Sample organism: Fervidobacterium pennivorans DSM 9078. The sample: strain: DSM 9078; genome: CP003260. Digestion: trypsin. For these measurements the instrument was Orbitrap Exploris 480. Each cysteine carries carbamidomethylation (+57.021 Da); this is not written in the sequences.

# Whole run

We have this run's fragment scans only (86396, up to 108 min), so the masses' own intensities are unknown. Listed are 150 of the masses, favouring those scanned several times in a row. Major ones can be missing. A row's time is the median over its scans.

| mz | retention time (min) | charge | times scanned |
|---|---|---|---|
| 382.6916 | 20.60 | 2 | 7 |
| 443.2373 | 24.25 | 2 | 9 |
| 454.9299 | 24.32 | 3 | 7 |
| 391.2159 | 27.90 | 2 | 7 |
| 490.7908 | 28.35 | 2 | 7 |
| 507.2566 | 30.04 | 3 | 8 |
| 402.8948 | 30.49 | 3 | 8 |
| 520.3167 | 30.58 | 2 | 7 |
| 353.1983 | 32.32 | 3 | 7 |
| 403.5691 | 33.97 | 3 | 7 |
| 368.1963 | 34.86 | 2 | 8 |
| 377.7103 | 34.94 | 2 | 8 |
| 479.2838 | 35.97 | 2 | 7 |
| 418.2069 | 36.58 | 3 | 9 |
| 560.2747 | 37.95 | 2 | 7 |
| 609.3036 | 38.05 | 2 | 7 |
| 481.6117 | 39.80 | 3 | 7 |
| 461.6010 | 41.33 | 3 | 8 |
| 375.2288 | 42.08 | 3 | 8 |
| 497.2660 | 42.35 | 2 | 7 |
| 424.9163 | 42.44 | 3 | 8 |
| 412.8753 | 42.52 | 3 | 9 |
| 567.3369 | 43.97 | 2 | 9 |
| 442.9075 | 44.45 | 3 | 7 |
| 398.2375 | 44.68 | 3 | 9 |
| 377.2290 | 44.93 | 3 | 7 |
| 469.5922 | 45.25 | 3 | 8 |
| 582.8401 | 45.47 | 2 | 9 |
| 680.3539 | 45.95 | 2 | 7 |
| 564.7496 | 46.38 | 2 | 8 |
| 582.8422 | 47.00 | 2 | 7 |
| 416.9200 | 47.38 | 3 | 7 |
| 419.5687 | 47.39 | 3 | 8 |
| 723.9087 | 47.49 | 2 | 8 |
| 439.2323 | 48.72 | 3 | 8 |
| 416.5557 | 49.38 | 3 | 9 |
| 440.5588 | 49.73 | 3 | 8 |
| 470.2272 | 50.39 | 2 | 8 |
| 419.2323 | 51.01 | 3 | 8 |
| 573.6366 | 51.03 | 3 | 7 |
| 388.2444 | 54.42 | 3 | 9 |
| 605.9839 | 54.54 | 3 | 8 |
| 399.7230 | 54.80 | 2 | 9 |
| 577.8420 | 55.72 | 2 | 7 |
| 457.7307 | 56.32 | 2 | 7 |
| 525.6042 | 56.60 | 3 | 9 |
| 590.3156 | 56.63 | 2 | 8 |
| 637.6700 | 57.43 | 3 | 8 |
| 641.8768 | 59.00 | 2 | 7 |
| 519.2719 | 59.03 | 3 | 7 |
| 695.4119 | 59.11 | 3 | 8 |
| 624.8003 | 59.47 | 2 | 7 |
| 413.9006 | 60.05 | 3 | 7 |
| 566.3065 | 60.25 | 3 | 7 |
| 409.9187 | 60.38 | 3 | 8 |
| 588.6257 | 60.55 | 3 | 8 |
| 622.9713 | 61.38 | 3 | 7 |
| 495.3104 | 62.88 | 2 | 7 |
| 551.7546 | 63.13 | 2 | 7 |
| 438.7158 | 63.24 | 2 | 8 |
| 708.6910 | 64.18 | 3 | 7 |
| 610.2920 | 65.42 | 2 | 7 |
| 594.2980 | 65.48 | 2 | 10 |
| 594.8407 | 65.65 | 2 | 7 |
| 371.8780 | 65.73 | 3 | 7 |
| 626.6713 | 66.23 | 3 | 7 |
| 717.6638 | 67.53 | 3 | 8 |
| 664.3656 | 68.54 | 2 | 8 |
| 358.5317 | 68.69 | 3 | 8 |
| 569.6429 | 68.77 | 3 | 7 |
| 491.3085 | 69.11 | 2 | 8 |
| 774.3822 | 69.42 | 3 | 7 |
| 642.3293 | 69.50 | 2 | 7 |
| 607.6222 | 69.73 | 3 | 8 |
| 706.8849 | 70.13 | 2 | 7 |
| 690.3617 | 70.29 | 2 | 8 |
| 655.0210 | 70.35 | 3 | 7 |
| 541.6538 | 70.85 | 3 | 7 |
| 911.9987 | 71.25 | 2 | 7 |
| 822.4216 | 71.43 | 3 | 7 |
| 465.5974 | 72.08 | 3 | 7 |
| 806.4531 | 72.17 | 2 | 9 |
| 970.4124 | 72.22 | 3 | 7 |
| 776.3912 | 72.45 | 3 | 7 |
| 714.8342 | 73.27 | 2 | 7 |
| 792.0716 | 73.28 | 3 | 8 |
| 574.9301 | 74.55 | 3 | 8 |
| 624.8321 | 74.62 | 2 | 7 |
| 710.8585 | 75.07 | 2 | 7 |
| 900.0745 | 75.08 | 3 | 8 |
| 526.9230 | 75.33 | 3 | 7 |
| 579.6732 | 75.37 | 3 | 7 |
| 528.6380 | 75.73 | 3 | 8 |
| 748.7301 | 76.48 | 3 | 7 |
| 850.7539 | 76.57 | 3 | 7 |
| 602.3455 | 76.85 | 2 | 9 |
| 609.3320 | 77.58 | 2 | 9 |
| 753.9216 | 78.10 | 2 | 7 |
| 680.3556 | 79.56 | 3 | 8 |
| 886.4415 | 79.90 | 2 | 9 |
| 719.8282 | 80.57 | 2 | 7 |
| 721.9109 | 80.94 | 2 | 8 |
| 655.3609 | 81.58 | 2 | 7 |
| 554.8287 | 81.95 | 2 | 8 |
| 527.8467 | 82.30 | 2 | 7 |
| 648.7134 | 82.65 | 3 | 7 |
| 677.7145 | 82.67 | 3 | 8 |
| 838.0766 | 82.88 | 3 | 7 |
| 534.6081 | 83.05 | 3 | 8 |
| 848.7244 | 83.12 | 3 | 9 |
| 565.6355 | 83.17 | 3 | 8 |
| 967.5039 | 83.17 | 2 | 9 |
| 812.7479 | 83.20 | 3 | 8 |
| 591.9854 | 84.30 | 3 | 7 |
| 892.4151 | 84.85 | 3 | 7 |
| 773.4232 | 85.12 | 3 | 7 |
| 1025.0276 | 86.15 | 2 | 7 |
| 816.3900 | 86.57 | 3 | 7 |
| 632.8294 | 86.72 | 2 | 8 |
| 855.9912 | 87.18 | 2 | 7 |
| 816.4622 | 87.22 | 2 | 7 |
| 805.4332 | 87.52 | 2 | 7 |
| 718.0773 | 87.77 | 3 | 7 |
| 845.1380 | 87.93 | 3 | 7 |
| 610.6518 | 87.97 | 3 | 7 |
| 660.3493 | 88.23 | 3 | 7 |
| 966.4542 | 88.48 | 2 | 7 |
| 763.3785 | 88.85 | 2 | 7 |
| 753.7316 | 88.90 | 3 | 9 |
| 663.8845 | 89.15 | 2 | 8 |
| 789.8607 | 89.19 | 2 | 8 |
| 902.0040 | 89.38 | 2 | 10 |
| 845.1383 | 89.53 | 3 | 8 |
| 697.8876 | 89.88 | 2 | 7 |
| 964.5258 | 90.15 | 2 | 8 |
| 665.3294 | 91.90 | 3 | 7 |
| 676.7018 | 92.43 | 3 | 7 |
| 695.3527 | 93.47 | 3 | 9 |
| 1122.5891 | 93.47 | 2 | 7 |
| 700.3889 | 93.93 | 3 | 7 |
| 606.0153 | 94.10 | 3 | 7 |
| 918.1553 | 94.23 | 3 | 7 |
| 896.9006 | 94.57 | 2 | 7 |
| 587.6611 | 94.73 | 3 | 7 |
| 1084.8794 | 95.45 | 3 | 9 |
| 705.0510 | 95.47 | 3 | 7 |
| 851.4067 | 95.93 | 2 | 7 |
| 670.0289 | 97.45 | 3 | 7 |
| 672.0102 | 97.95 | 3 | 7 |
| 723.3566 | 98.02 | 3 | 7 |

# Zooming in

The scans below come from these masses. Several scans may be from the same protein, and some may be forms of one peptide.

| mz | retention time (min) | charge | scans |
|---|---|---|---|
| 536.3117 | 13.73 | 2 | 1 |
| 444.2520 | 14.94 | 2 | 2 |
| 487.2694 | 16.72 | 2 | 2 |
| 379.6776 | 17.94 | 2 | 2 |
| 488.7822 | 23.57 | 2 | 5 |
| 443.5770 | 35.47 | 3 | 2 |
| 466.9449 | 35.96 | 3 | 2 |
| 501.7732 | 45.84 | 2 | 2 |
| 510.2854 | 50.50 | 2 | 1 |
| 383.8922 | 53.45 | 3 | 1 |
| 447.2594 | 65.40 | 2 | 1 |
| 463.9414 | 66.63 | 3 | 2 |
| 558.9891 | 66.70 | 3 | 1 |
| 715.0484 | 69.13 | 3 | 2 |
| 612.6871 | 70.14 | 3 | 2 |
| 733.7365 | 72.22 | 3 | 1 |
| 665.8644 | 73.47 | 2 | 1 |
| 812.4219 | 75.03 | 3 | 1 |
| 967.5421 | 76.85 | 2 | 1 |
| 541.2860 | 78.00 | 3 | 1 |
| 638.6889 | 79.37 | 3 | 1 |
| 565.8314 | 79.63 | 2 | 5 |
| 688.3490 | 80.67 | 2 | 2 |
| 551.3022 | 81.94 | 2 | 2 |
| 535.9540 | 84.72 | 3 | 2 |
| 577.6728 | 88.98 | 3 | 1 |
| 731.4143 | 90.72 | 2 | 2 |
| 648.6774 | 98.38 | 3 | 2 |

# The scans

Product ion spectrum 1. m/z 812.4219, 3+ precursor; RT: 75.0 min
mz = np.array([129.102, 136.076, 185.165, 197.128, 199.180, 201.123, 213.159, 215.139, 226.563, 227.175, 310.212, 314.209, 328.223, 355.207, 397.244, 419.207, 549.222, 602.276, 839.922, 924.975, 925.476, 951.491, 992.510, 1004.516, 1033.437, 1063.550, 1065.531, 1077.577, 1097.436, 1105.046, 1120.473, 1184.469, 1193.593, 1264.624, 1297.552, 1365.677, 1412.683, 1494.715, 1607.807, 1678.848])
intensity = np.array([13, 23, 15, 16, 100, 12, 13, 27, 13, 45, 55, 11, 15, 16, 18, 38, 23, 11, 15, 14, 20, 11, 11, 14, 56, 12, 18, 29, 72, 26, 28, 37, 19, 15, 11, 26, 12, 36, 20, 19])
Candidate peptides:
  ILSDSAGLAIETAQNYEELRNK	almost certain
Peak annotations: a2 (199.180), b2 (227.175), y12 (1494.715), y11 (1365.677), y20^2 (1105.046), imm Y (136.076), y16^2 M+1 (925.476), y13 (1607.807), y9 (1193.593), y14 (1678.848), y8 (1065.531), y14^2 (839.922), y10 (1264.624), y16^2 (924.975), y1-H2O (129.102), int LS (201.123), b3 (314.209), y7 (951.491)

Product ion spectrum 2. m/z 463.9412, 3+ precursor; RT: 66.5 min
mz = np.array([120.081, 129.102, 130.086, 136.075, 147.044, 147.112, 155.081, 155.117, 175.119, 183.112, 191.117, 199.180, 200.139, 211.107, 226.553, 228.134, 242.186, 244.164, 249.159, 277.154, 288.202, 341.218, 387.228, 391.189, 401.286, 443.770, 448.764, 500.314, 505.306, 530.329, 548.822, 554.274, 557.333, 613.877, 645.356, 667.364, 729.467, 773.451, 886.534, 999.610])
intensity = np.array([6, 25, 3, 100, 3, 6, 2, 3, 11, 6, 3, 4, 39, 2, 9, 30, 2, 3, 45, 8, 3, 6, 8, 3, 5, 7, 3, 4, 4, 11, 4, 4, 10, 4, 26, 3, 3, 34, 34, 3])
Candidate peptides:
  YINIIKDEILR	almost certain
Peak annotations: imm Y (136.075), a2 (249.159), int IN-CO (200.139), y7 (886.534), y6 (773.451), int IN (228.134), y5 (645.356), y1 (175.119), y4 (530.329), y9^2 (557.333), y6^2 (387.228), b2 (277.154), y7^2 (443.770), int INI (341.218), y3 (401.286), y10^2 (613.877), y9-NH3^2 (548.822), y8^2 (500.314), y2 (288.202), y8 (999.610), int IK (242.186)

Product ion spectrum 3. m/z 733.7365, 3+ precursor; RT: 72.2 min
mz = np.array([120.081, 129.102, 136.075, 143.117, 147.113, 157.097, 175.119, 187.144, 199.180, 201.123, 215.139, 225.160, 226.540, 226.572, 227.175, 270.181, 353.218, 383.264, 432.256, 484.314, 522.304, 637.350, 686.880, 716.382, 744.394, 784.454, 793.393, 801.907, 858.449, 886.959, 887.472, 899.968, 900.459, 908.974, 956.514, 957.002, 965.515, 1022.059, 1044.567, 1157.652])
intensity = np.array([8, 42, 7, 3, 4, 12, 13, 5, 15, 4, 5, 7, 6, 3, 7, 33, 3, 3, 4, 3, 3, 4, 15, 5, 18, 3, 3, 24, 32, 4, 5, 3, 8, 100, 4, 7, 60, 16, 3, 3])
Candidate peptides:
  GVIITLDDVTERVNLEKER	almost certain
Peak annotations: y15^2 (908.974), y16^2 (965.515), a2 (129.102), b3 (270.181), y14^2 (858.449), y13^2 (801.907), y12^2 (744.394), y17^2 (1022.059), int II-CO (199.180), y11^2 (686.880), y1 (175.119), b2 (157.097), y15-NH3^2 (900.459), y16-NH3^2 (957.002), int II (227.175), int IT (215.139), int IT-CO (187.144), int VT (201.123), y3 (432.256), y16-H2O^2 (956.514), y10^2 (637.350), y8^2 (522.304), y15-H2O^2 (899.968), y13-NH3^2 (793.393), b5 (484.314), b4 (383.264)

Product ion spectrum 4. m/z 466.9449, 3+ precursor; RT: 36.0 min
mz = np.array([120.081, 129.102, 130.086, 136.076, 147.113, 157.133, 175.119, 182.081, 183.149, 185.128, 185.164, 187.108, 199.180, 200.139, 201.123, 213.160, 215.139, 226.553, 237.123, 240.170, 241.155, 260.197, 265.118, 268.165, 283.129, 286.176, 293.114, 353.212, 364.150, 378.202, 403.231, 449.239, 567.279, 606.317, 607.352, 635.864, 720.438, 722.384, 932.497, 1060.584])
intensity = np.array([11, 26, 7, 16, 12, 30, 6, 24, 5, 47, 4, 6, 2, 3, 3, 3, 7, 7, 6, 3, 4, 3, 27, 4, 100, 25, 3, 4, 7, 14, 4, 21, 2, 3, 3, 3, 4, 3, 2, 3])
Candidate peptides:
  KPIKESDIDILK	highly likely
Peak annotations: y1-H2O (129.102), y1 (147.113), y1-NH3 (130.086), y2 (260.197), y9 (1060.584), y11^2 (635.864), y8 (932.497)

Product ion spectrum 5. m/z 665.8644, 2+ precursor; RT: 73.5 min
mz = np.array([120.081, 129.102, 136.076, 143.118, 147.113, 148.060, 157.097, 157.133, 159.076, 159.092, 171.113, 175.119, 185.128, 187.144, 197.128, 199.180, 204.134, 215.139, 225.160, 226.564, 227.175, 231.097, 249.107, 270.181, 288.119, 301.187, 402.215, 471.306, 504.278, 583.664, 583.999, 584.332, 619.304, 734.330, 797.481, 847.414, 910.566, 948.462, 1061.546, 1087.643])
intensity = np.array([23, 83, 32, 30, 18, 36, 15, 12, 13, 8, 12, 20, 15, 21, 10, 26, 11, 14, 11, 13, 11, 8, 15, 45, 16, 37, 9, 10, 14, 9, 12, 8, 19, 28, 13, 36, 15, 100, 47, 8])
Compared with scan 3, this peptide measures about 868.47 Da lighter. The peaks in common include that scan's b2, b3 and y1.
Candidate peptides:
  GVIITLDDVTER	almost certain
Peak annotations: y8 (948.462), a2 (129.102), y9 (1061.546), b3 (270.181), y7 (847.414), y6 (734.330), int II-CO (199.180), int IT-CO (187.144), y1 (175.119), y5 (619.304), b2 (157.097), y4 (504.278), int IT (215.139), int II (227.175), int IT-H2O (197.128), int TE (231.097)

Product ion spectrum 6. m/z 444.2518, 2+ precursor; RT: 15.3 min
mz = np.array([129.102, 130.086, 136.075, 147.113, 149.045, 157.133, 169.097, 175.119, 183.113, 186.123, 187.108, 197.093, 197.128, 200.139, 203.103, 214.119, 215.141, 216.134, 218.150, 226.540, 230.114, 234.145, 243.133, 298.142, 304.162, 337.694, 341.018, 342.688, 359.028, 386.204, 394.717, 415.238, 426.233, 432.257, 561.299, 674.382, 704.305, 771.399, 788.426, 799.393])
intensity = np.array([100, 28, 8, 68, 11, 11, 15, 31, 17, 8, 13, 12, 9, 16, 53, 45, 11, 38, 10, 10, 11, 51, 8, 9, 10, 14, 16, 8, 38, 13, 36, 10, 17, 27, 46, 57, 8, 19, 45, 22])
Candidate peptides:
  VNLEKER	almost certain
Peak annotations: y5 (674.382), y4 (561.299), b2 (214.119), y6 (788.426), y6^2 (394.717), y1 (175.119), y3 (432.257), y6-NH3 (771.399), y5^2 (337.694), y6-NH3^2 (386.204), b2-NH3 (197.093), y2 (304.162), a2 (186.123)

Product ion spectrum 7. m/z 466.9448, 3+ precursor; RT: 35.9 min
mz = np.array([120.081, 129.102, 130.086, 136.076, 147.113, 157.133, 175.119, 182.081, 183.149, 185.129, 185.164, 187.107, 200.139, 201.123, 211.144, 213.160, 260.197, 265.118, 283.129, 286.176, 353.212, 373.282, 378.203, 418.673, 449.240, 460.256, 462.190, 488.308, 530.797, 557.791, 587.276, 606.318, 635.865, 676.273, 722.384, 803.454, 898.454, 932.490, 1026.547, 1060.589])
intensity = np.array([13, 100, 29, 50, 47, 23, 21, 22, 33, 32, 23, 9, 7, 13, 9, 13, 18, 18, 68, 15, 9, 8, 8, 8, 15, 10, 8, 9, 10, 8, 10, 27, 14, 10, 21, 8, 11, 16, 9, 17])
The same precursor as scan 4 and at about the same time. Shared peaks include that scan's y1, y2, y8, y9 and y11^2.
Candidate peptides:
  KPIKESDIDILK	almost certain
Peak annotations: y1-H2O (129.102), y1 (147.113), y1-NH3 (130.086), y2 (260.197), y9 (1060.589), y8 (932.490), y11^2 (635.865), y9^2 (530.797), b9 (1026.547), y4 (488.308), y7 (803.454), y3 (373.282)

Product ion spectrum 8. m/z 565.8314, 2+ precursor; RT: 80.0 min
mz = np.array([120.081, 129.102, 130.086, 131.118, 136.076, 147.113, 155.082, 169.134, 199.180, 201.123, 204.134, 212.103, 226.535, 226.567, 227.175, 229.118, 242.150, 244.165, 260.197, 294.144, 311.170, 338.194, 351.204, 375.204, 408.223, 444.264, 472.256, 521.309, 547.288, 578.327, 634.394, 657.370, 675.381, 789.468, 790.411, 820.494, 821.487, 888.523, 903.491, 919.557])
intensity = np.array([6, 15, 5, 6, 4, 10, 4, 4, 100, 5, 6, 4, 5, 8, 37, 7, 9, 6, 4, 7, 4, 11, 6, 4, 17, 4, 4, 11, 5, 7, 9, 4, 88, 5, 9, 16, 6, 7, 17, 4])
Candidate peptides:
  NPVSVLGGFIK	highly likely
Peak annotations: y8 (820.494), y1-H2O (129.102), y5 (521.309), y1 (147.113), y6 (634.394), b3-NH3 (294.144), imm F (120.081), y1-NH3 (130.086), b3 (311.170), y2 (260.197), y9 (919.557), b2 (212.103)
Another precursor seems to contribute: LILDPGIGFGK, charge 2, m/z 565.33; its peaks: y2 (204.134), b2 (227.175), y3 (351.204), y4 (408.223), y6 (578.327), y7 (675.381), y8 (790.411), y9 (903.491)

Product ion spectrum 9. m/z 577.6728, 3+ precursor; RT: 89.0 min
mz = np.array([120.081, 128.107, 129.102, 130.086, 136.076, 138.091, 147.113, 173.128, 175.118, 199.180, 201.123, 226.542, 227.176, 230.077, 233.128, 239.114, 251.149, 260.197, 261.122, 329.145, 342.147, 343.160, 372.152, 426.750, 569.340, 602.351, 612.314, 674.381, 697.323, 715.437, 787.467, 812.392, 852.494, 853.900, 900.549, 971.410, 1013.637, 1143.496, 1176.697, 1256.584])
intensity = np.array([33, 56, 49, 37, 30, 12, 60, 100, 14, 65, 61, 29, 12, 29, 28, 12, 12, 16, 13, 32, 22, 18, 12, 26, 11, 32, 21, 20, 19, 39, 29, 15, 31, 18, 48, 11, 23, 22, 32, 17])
Candidate peptides:
  LINDVYILLEEKIR	almost certain
Peak annotations: a2 (199.180), y7 (900.549), int NDV (329.145), y9 (1176.697), imm Y (136.076), y6 (787.467), y8 (1013.637), y5 (674.381), int IND (343.160), y1 (175.118), b2 (227.176)

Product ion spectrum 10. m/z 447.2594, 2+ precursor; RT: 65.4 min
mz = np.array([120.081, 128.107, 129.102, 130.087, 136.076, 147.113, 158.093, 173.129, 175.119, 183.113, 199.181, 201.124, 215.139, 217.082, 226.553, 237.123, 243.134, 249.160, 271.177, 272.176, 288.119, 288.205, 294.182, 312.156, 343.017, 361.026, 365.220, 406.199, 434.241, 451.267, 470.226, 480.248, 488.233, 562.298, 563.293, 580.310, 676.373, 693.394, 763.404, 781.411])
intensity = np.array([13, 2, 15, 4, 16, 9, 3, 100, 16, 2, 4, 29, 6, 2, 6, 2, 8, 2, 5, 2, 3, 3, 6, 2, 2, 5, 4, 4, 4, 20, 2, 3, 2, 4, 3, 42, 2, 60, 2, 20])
Candidate peptides:
  SLIEYLR	almost certain
Peak annotations: a2 (173.129), y5 (693.394), y4 (580.310), b2 (201.124), y3 (451.267), imm Y (136.076), y1 (175.119), int IE (243.134), int IE-CO (215.139), y2-NH3 (271.177), int IEY (406.199), y4-H2O (562.298), y3-NH3 (434.241), y2 (288.205), y1-NH3 (158.093), b2-H2O (183.113), y5-NH3 (676.373)

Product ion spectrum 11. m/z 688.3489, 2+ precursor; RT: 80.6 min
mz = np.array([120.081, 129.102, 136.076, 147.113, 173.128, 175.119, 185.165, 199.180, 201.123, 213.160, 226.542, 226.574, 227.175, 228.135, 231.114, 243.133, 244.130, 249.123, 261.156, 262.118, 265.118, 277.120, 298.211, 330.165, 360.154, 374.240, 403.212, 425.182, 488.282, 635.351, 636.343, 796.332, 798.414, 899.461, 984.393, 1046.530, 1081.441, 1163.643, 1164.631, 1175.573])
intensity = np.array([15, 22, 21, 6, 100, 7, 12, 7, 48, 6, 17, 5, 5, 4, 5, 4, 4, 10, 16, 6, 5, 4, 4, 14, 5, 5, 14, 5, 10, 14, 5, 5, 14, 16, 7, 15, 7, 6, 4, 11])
Candidate peptides:
  SLEFTYFNINK	almost certain
Peak annotations: a2 (173.128), b2 (201.123), y1-H2O (129.102), imm Y (136.076), y2 (261.156), y7 (899.461), y8 (1046.530), imm F (120.081), y6 (798.414), b3 (330.165), y5 (635.351), y9 (1175.573), y4 (488.282), int FT (249.123), int FN (262.118), y1 (147.113), y3 (374.240), int YFN (425.182), int FT-H2O (231.114), int TY (265.118), int NI (228.135), int EF (277.120), y2-NH3 (244.130), int LE (243.133)

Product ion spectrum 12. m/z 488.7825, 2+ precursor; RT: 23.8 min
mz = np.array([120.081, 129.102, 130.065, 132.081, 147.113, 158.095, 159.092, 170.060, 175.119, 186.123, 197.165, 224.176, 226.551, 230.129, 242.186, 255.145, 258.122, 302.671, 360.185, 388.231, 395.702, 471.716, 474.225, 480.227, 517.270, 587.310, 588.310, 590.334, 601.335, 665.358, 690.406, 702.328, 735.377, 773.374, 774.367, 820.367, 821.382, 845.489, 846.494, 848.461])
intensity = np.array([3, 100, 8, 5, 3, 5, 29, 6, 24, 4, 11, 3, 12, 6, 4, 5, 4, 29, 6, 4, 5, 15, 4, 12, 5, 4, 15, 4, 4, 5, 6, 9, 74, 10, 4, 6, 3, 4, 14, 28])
Candidate peptides:
  KIFVANER	highly likely
Peak annotations: y6 (735.377), y7 (848.461), y1 (175.119), y5 (588.310), y1-NH3 (158.095), b2 (242.186), b2-H2O (224.176), imm F (120.081)

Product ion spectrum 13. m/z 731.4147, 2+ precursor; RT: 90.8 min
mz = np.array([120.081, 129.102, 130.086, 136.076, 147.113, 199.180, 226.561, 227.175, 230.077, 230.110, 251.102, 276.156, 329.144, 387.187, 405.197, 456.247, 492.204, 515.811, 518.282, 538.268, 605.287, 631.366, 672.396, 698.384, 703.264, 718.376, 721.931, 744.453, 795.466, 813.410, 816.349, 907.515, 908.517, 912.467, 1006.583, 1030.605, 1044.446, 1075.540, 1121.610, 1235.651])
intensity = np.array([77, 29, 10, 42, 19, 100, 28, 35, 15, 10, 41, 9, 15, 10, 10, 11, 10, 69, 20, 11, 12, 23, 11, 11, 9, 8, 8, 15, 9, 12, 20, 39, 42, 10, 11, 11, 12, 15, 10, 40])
Compared with scan 9, this peptide measures about 269.18 Da lighter. The peaks in common include scan 9's b2. Shifted by that mass: scan 9's y5 to 405.197 (y3 here), y6 to 518.282 (y4 here), y7 to 631.366 (y5 here), y8 to 744.453 (y6 here), y9 to 907.515 (y7 here).
Candidate peptides:
  LINDVYILLEEK	almost certain
Peak annotations: a2 (199.180), y7 M+1 (908.517), imm Y (136.076), y10 (1235.651), y7 (907.515), b2 (227.175), y1-H2O (129.102), y5 (631.366), y4 (518.282), y1 (147.113), y6 (744.453), int NDV (329.144), int ND (230.077), b4 (456.247), y8 (1006.583), y9 (1121.610), y1-NH3 (130.086), y3-H2O (387.187), y3 (405.197), y2 (276.156), b6 (718.376)

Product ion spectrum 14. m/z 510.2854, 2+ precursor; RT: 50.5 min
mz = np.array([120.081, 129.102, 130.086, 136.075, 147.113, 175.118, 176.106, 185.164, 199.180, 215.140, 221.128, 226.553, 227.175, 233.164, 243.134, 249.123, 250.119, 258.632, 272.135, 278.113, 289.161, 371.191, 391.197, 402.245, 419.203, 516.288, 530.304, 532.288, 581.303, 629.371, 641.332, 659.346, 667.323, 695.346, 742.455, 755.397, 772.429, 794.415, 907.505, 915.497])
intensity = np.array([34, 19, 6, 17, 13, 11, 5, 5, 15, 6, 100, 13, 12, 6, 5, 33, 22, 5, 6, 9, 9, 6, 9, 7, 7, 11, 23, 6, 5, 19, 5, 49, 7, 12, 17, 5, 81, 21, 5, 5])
Candidate peptides:
  NYLIQVGGR	almost certain
Peak annotations: a2 (250.119), y6 (629.371), imm Y (136.075), y7 (742.455), y5 (516.288), y1 (175.118), b3 (391.197), b2 (278.113), y3 (289.161), y3-NH3 (272.135)

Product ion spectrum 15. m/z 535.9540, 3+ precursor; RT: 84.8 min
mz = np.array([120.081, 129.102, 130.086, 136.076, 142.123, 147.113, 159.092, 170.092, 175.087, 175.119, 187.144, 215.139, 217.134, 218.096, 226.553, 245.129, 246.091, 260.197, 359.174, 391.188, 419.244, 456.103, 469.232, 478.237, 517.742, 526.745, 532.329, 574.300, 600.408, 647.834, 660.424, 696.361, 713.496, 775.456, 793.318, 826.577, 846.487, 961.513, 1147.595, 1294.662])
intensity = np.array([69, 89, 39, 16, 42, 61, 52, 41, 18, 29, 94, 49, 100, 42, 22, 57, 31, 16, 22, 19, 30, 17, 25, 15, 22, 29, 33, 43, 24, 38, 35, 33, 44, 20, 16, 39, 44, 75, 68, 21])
Candidate peptides:
  ITPFWDADKLMLR	almost certain
Peak annotations: int PF-CO (217.134), a2 (187.144), y8 (961.513), imm F (120.081), y9 (1147.595), int PF (245.129), imm W (159.092), b2 (215.139), y7 (846.487), y9^2 (574.300), y10^2 (647.834), y5 (660.424), y4 (532.329), y11^2 (696.361), y3 (419.244), y1 (175.119), y10 (1294.662), y6 (775.456)

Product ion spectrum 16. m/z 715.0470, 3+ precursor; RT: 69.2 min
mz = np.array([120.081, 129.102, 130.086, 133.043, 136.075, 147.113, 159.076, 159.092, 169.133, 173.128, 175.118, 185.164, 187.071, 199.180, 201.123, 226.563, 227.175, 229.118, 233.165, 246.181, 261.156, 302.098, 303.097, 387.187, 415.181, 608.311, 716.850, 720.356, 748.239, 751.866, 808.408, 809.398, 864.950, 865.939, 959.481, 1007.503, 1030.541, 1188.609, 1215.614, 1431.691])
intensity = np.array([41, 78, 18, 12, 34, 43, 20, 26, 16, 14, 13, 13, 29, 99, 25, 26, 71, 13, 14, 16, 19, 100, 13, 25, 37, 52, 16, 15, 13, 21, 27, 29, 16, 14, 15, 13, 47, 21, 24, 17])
Candidate peptides:
  IIVSIWNEGTPIDKETAEK	highly likely
Peak annotations: a2 (199.180), y1-H2O (129.102), b2 (227.175), y9 (1030.541), y1 (147.113), y14^2 (809.398), imm W (159.092), y11 (1188.609), y1-NH3 (130.086), y13 (1431.691), y15^2 (865.939)

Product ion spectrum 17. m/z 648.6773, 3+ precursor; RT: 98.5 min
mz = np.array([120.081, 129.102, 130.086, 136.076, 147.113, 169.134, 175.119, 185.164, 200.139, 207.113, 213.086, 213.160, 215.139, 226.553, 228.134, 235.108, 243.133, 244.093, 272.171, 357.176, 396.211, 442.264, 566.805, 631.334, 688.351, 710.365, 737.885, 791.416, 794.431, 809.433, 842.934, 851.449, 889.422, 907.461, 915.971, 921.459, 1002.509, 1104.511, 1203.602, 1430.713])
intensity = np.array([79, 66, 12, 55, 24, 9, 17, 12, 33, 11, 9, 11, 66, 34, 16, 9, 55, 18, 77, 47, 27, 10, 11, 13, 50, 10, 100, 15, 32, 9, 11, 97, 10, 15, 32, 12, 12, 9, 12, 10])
Candidate peptides:
  LENIVNEILDFSREPR	almost certain
Peak annotations: y12^2 (737.885), y14^2 (851.449), imm F (120.081), y2 (272.171), a2 (215.139), b2 (243.133), y11^2 (688.351), b3 (357.176), int NI-CO (200.139), y15^2 (915.971), y13^2 (794.431), y6^2 (396.211), int EN (244.093), y1 (175.119), int NI (228.134), y15-NH3^2 (907.461), y6 (791.416), y10^2 (631.334), int IV-CO (185.164), int FS-CO (207.113), int IV (213.160), y9^2 (566.805), y14-NH3^2 (842.934), y7-NH3 (889.422), int FS (235.108)

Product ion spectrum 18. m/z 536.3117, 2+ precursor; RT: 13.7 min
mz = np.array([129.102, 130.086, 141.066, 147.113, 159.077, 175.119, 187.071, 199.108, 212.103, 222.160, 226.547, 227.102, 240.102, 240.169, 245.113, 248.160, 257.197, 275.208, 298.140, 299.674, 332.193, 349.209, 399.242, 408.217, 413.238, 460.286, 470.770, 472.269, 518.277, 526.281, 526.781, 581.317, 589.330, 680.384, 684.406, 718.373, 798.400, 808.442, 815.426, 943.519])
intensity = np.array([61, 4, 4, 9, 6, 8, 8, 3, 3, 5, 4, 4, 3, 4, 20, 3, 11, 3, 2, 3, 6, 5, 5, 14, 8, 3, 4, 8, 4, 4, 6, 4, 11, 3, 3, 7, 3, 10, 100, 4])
Candidate peptides:
  KISKEHTTK	more likely than not
Peak annotations: y1-H2O (129.102), y1 (147.113), y8^2 (472.269), y3 (349.209), y8 (943.519), y1-NH3 (130.086), y2 (248.160)

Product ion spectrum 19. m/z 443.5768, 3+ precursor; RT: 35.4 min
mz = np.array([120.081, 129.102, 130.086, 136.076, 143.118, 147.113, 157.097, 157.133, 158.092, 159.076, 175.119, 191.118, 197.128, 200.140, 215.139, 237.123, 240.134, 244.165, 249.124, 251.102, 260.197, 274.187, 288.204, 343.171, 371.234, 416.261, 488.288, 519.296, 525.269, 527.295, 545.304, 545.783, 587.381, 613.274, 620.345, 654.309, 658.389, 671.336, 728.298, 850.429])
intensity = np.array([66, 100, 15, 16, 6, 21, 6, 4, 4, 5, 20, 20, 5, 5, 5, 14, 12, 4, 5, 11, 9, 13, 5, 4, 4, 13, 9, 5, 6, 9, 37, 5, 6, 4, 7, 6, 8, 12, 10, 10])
Candidate peptides: no peptide assigned

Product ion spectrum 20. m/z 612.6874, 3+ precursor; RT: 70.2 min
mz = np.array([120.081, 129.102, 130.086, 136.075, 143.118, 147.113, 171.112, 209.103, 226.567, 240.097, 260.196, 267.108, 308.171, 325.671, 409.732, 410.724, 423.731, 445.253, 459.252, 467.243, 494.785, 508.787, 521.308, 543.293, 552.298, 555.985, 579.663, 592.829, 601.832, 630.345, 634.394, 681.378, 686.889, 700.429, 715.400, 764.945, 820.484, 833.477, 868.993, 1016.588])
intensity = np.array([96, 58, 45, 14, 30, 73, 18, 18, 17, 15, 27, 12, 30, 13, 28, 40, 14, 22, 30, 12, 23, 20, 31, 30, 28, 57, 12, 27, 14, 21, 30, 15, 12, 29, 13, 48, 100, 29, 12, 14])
Against scan 8, this peptide measures about 705.39 Da heavier. The peaks in common include scan 8's y1, y2, y5, y6 and y8.
Candidate peptides:
  VAHELRNPVSVLGGFIK	almost certain
Peak annotations: y8 (820.484), imm F (120.081), y1 (147.113), y1-H2O (129.102), y15^3 (555.985), y14^2 (764.945), y1-NH3 (130.086), b7^2 (410.724), y5 (521.308), b8^2 (459.252), a2 (143.118), y6 (634.394), b3 (308.171), b10-H2O^2 (543.293), y13^2 (700.429), y15^2 (833.477), b10^2 (552.298), y2 (260.196), b11-H2O^2 (592.829), b9^2 (508.787), int AH (209.103), b2 (171.112), b11^2 (601.832), b14^2 (715.400), int HE (267.108), y16^2 (868.993), b13^2 (686.889), y16^3 (579.663)

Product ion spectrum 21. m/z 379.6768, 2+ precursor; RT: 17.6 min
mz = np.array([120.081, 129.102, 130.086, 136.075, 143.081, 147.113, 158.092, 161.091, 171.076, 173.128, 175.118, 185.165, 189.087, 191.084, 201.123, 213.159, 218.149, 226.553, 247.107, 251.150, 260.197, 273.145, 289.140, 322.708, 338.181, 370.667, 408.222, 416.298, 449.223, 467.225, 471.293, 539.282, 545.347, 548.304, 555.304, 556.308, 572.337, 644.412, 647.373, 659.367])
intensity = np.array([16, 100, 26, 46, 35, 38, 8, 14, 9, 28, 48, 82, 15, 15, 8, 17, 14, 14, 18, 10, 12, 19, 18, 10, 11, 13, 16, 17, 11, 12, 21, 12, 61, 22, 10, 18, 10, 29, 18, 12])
Candidate peptides: no confident match

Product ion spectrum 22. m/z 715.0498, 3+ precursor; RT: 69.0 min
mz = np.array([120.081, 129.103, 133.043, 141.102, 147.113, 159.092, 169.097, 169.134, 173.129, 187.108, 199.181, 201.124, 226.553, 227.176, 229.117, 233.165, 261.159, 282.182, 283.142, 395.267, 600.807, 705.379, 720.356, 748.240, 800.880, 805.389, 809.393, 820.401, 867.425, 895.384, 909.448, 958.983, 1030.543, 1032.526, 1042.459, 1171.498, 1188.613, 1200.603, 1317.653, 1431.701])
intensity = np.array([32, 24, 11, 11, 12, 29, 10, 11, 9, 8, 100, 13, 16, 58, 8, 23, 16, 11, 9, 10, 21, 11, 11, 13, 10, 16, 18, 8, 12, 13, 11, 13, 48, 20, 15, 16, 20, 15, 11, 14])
The same precursor as scan 16 and at about the same time. The peaks in common include that scan's b2, y1, y9, y11, y13 and y14^2.
Candidate peptides:
  IIVSIWNEGTPIDKETAEK	almost certain
Peak annotations: a2 (199.181), b2 (227.176), y9 (1030.543), imm W (159.092), y1-H2O (129.103), y11 (1188.613), y14^2 (809.393), y13 (1431.701), int SI (201.124), y17^2 (958.983), y1 (147.113), y16^2 (909.448), y12 (1317.653), y6 (705.379), y14-NH3^2 (800.880), int VS-H2O (169.097), b4-H2O (395.267), int SI-CO (173.129), int ID (229.117), int VS (187.108), y7 (820.401)

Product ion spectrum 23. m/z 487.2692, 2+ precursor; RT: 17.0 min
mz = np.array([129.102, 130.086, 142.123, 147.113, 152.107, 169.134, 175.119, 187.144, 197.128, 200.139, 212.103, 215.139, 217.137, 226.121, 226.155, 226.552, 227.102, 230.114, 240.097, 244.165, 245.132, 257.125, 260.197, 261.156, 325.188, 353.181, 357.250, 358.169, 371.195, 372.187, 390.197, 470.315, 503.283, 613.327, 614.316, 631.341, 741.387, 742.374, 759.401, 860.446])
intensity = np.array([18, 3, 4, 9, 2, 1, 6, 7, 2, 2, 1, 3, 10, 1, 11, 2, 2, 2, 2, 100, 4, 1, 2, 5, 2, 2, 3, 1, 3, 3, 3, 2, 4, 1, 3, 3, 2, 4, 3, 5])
Candidate peptides:
  LTQQIENK	almost certain
Peak annotations: y1-H2O (129.102), y1 (147.113), a2 (187.144), y2 (261.156), y7 (860.446), y6-NH3 (742.374), y4 (503.283), b2 (215.139), y3 (390.197), y6 (759.401), y5 (631.341), y6-H2O^2 (371.195), y3-H2O (372.187), y1-NH3 (130.086), y5-NH3 (614.316), b2-H2O (197.128), y6-H2O (741.387), b3-H2O (325.188), int TQQ (358.169), y5-H2O (613.327)

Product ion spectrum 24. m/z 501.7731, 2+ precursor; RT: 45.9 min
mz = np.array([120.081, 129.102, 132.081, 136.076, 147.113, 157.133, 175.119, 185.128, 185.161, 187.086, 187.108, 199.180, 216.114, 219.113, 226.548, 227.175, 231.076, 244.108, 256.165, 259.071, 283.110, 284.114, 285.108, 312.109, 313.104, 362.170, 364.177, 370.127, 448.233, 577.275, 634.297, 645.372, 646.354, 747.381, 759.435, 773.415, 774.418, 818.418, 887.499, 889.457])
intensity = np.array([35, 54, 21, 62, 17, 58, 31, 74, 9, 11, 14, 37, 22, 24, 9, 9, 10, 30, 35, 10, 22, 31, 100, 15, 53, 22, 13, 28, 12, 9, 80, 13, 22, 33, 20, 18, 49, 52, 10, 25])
Candidate peptides:
  LAALGEMAAR	almost certain
Peak annotations: y6 (634.297), b2 (185.128), a2 (157.133), y8 (818.418), b3 (256.165), y7 (747.381), y1 (175.119), y9 (889.457), y4 (448.233), y5 (577.275)

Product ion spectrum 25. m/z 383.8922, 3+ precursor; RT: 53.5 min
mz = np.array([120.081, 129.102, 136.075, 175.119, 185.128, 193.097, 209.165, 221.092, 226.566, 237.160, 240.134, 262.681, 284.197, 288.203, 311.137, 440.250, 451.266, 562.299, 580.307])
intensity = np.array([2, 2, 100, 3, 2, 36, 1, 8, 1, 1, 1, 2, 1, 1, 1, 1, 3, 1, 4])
Relative to scan 10, this peptide measures about 256.15 Da heavier. Shared peaks include scan 10's y1, y2, y3 and y4.
Candidate peptides:
  QKSLIEYLR	almost certain
Peak annotations: imm Y (136.075), y4 (580.307), y3 (451.266), y1 (175.119), b2-H2O^2 (120.081), y2 (288.203), b4-NH3 (440.250), y4-H2O (562.299), b2-NH3 (240.134)

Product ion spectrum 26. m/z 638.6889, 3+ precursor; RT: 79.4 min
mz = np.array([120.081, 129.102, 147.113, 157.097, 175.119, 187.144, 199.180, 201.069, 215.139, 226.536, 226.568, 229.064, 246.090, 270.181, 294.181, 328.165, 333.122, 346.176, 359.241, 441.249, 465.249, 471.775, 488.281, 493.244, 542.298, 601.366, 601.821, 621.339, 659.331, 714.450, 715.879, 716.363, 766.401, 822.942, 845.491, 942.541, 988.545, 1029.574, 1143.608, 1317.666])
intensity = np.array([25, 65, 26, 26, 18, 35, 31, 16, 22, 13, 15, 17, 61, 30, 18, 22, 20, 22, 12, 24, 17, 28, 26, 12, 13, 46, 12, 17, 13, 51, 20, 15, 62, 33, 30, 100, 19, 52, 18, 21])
Against scan 3, this peptide measures about 285.14 Da lighter. Recurring here: that scan's b2 and b3. Shifted by that mass, divided by the ion's charge: that scan's y3 to 147.113 (y1 here), y12^2 to 601.821 (y10^2 here), y13^2 to 659.331 (y11^2 here), y14^2 to 715.879 (y12^2 here), y15^2 to 766.401 (y13^2 here).
Candidate peptides:
  GVIITLDDVTERVNLEK	almost certain
Peak annotations: a2 (129.102), y13^2 (766.401), y14^2 (822.942), b3 (270.181), b2 (157.097), y1 (147.113), y11 (1317.666), y12^2 (715.879), y8 (988.545), y11^2 (659.331), y10^2 (601.821)
Another precursor seems to contribute: MNSPMLLEALR, charge 2, m/z 637.83; its peaks: y1 (175.119), b2 (246.090), b3 (333.122), y3 (359.241), y4 (488.281), y5 (601.366), y6 (714.450), y7 (845.491), y8 (942.541), y9 (1029.574)

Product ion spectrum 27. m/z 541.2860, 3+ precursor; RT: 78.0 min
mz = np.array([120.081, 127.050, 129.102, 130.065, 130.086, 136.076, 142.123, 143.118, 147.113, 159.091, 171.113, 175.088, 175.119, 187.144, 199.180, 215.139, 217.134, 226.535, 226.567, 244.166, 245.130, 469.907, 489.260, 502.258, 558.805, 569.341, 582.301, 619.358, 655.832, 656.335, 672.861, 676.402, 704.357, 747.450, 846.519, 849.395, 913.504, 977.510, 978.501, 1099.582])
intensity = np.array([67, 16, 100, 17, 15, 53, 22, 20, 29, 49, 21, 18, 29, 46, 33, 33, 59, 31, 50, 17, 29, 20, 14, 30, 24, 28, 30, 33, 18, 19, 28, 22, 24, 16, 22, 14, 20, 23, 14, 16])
Relative to scan 15, the neutral mass is about 16.00 Da heavier. Recurring here: scan 15's b2 and y1. Shifted by that mass, divided by the ion's charge: scan 15's y8 to 977.510, y9^2 to 582.301, y10^2 to 655.832, y11^2 to 704.357.
Candidate peptides:
  ITPFWDADKLM[+15.9949]LR	highly likely
Peak annotations: imm F (120.081), imm W (159.091), a2 (187.144), b2 (215.139), y9^2 (582.301), y1 (175.119), y11^2 (704.357), y8 (977.510), y8-CH4SO (913.504), y11^3 (469.907), y10^2 M+1 (656.335), y10^2 (655.832), y8^2 (489.260)

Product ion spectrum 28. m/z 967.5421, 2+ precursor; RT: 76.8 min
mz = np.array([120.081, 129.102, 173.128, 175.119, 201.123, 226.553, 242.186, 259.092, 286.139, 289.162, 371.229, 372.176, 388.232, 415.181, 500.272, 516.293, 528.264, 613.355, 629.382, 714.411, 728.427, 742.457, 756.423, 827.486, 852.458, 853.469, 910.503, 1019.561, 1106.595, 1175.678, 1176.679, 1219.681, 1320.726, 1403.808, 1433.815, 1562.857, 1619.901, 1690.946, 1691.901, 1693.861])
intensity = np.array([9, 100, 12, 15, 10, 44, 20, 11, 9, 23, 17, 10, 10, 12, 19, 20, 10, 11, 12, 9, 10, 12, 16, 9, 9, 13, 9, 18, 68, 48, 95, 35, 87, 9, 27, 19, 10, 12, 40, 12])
Candidate peptides:
  IKEEITLSNYLIQVGGR with an M+1 precursor	almost certain
Peak annotations: y12 (1320.726), y10 (1106.595), y15 (1691.901), y11 (1219.681), y13 (1433.815), y3 (289.162), b2 (242.186), y5 (516.293), y14 (1562.857), b4 (500.272), y9 (1019.561), b3 (371.229), y1 (175.119), int LS-CO (173.128), y7 (742.457), b5 (613.355), int EE (259.092), int LS (201.123), y4 (388.232), int EEI (372.176), y16^2 (910.503), b6 (714.411), b7 (827.486)

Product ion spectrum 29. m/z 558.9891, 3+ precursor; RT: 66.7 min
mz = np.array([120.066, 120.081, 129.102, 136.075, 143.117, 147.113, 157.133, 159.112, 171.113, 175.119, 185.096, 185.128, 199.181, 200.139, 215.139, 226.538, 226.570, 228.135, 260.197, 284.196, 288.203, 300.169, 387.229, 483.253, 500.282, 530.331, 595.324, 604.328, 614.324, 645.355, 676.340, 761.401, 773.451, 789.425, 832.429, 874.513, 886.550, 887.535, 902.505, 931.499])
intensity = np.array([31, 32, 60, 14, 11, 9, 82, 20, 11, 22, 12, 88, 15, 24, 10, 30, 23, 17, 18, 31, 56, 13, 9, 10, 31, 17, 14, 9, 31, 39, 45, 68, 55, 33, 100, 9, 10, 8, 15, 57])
Compared with scan 2, this peptide measures about 285.14 Da heavier. Recurring here: that scan's y1, y2, y4, y5, y6 and y6^2.
Candidate peptides:
  ERYINIIKDEILR	almost certain
Peak annotations: y2 (288.203), y6 (773.451), b5 (676.340), y5 (645.355), b6 (789.425), y1 (175.119), y4 (530.331), b7 (902.505), imm Y (136.075), a7 (874.513), y6^2 (387.229)
Another precursor seems to contribute: ALVAFNPDLR, charge 2, m/z 558.31; its peaks: b2 (185.128), b3 (284.196), y4 (500.282), y5 (614.324), y7 (832.429), y8 (931.499)

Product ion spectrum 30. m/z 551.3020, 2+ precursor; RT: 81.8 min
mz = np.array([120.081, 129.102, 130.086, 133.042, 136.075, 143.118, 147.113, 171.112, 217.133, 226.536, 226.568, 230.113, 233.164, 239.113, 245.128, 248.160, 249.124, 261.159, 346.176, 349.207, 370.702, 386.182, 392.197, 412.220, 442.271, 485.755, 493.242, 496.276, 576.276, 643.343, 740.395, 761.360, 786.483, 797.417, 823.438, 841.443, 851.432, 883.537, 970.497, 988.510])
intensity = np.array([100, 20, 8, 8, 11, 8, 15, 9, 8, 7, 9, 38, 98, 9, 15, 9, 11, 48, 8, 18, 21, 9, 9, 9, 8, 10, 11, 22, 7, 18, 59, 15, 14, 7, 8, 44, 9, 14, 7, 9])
Candidate peptides:
  LFTPFFTTK	almost certain
Peak annotations: imm F (120.081), a2 (233.164), y6 (740.395), b2 (261.159), y7 (841.443), y4 (496.276), y6^2 (370.702), y1-H2O (129.102), y5 (643.343), y3 (349.207), y1 (147.113), int PF (245.128), int FT (249.124), int FTPF (493.242), y8-H2O^2 (485.755), y8 (988.510), y2 (248.160), int PFF (392.197), y7-H2O^2 (412.220), int PF-CO (217.133), y1-NH3 (130.086), int FTP (346.176), y7-H2O (823.438), y8-H2O (970.497)

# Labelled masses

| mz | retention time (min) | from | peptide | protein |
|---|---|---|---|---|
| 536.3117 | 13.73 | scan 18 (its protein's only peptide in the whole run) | KISKEHTTK (uncertain) | pepV, if the peptide is right (rests on one peptide) |
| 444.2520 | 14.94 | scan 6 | VNLEKER | histidine kinase (H9UDJ0) |
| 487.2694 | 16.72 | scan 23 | LTQQIENK | histidine kinase (H9UDJ0) |
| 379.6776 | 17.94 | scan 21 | unknown | - |
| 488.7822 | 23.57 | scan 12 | KIFVANER | histidine kinase (H9UDJ0) |
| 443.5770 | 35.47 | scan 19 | unknown | - |
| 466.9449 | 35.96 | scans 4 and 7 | KPIKESDIDILK | histidine kinase (H9UDJ0) |
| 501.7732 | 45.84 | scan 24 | LAALGEMAAR | histidine kinase (H9UDJ0) |
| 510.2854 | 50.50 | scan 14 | NYLIQVGGR | histidine kinase (H9UDJ0) |
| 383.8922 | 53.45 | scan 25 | QKSLIEYLR | histidine kinase (H9UDJ0) |
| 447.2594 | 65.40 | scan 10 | SLIEYLR | histidine kinase (H9UDJ0) |
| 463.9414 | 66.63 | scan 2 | YINIIKDEILR | histidine kinase (H9UDJ0) |
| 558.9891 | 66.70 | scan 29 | ERYINIIKDEILR | histidine kinase (H9UDJ0) |
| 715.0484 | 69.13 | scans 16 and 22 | IIVSIWNEGTPIDKETAEK | histidine kinase (H9UDJ0) |
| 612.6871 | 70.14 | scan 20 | VAHELRNPVSVLGGFIK | histidine kinase (H9UDJ0) |
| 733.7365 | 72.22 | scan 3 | GVIITLDDVTERVNLEKER | histidine kinase (H9UDJ0) |
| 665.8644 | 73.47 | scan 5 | GVIITLDDVTER | histidine kinase (H9UDJ0) |
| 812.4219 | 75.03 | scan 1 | ILSDSAGLAIETAQNYEELRNK | histidine kinase (H9UDJ0) |
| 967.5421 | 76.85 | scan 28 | IKEEITLSNYLIQVGGR with an M+1 precursor | histidine kinase (H9UDJ0) |
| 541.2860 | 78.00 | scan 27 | ITPFWDADKLM[+15.9949]LR | histidine kinase (H9UDJ0) |
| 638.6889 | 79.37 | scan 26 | GVIITLDDVTERVNLEK | histidine kinase (H9UDJ0) |
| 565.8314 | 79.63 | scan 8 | NPVSVLGGFIK | histidine kinase (H9UDJ0) |
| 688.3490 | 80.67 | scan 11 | SLEFTYFNINK | histidine kinase (H9UDJ0) |
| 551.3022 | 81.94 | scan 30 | LFTPFFTTK | histidine kinase (H9UDJ0) |
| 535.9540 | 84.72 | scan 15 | ITPFWDADKLMLR | histidine kinase (H9UDJ0) |
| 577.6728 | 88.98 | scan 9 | LINDVYILLEEKIR | histidine kinase (H9UDJ0) |
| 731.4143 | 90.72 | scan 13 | LINDVYILLEEK | histidine kinase (H9UDJ0) |
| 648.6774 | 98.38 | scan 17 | LENIVNEILDFSREPR | histidine kinase (H9UDJ0) |

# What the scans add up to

- Scans 1, 2, 3, 4, 5, 6, 7, 8, 9, 10, 11, 12, 13, 14, 15, 16, 17, 20, 22, 23, 24, 25, 26, 27, 28, 29 and 30: 24 peptides of histidine kinase (Ferpe_1515, H9UDJ0). These scans cover residues 433-440, 458-465, 510-543, 550-558, 624-640, 648-679, 685-711, 724-777 and 833-860 of its 909 residues.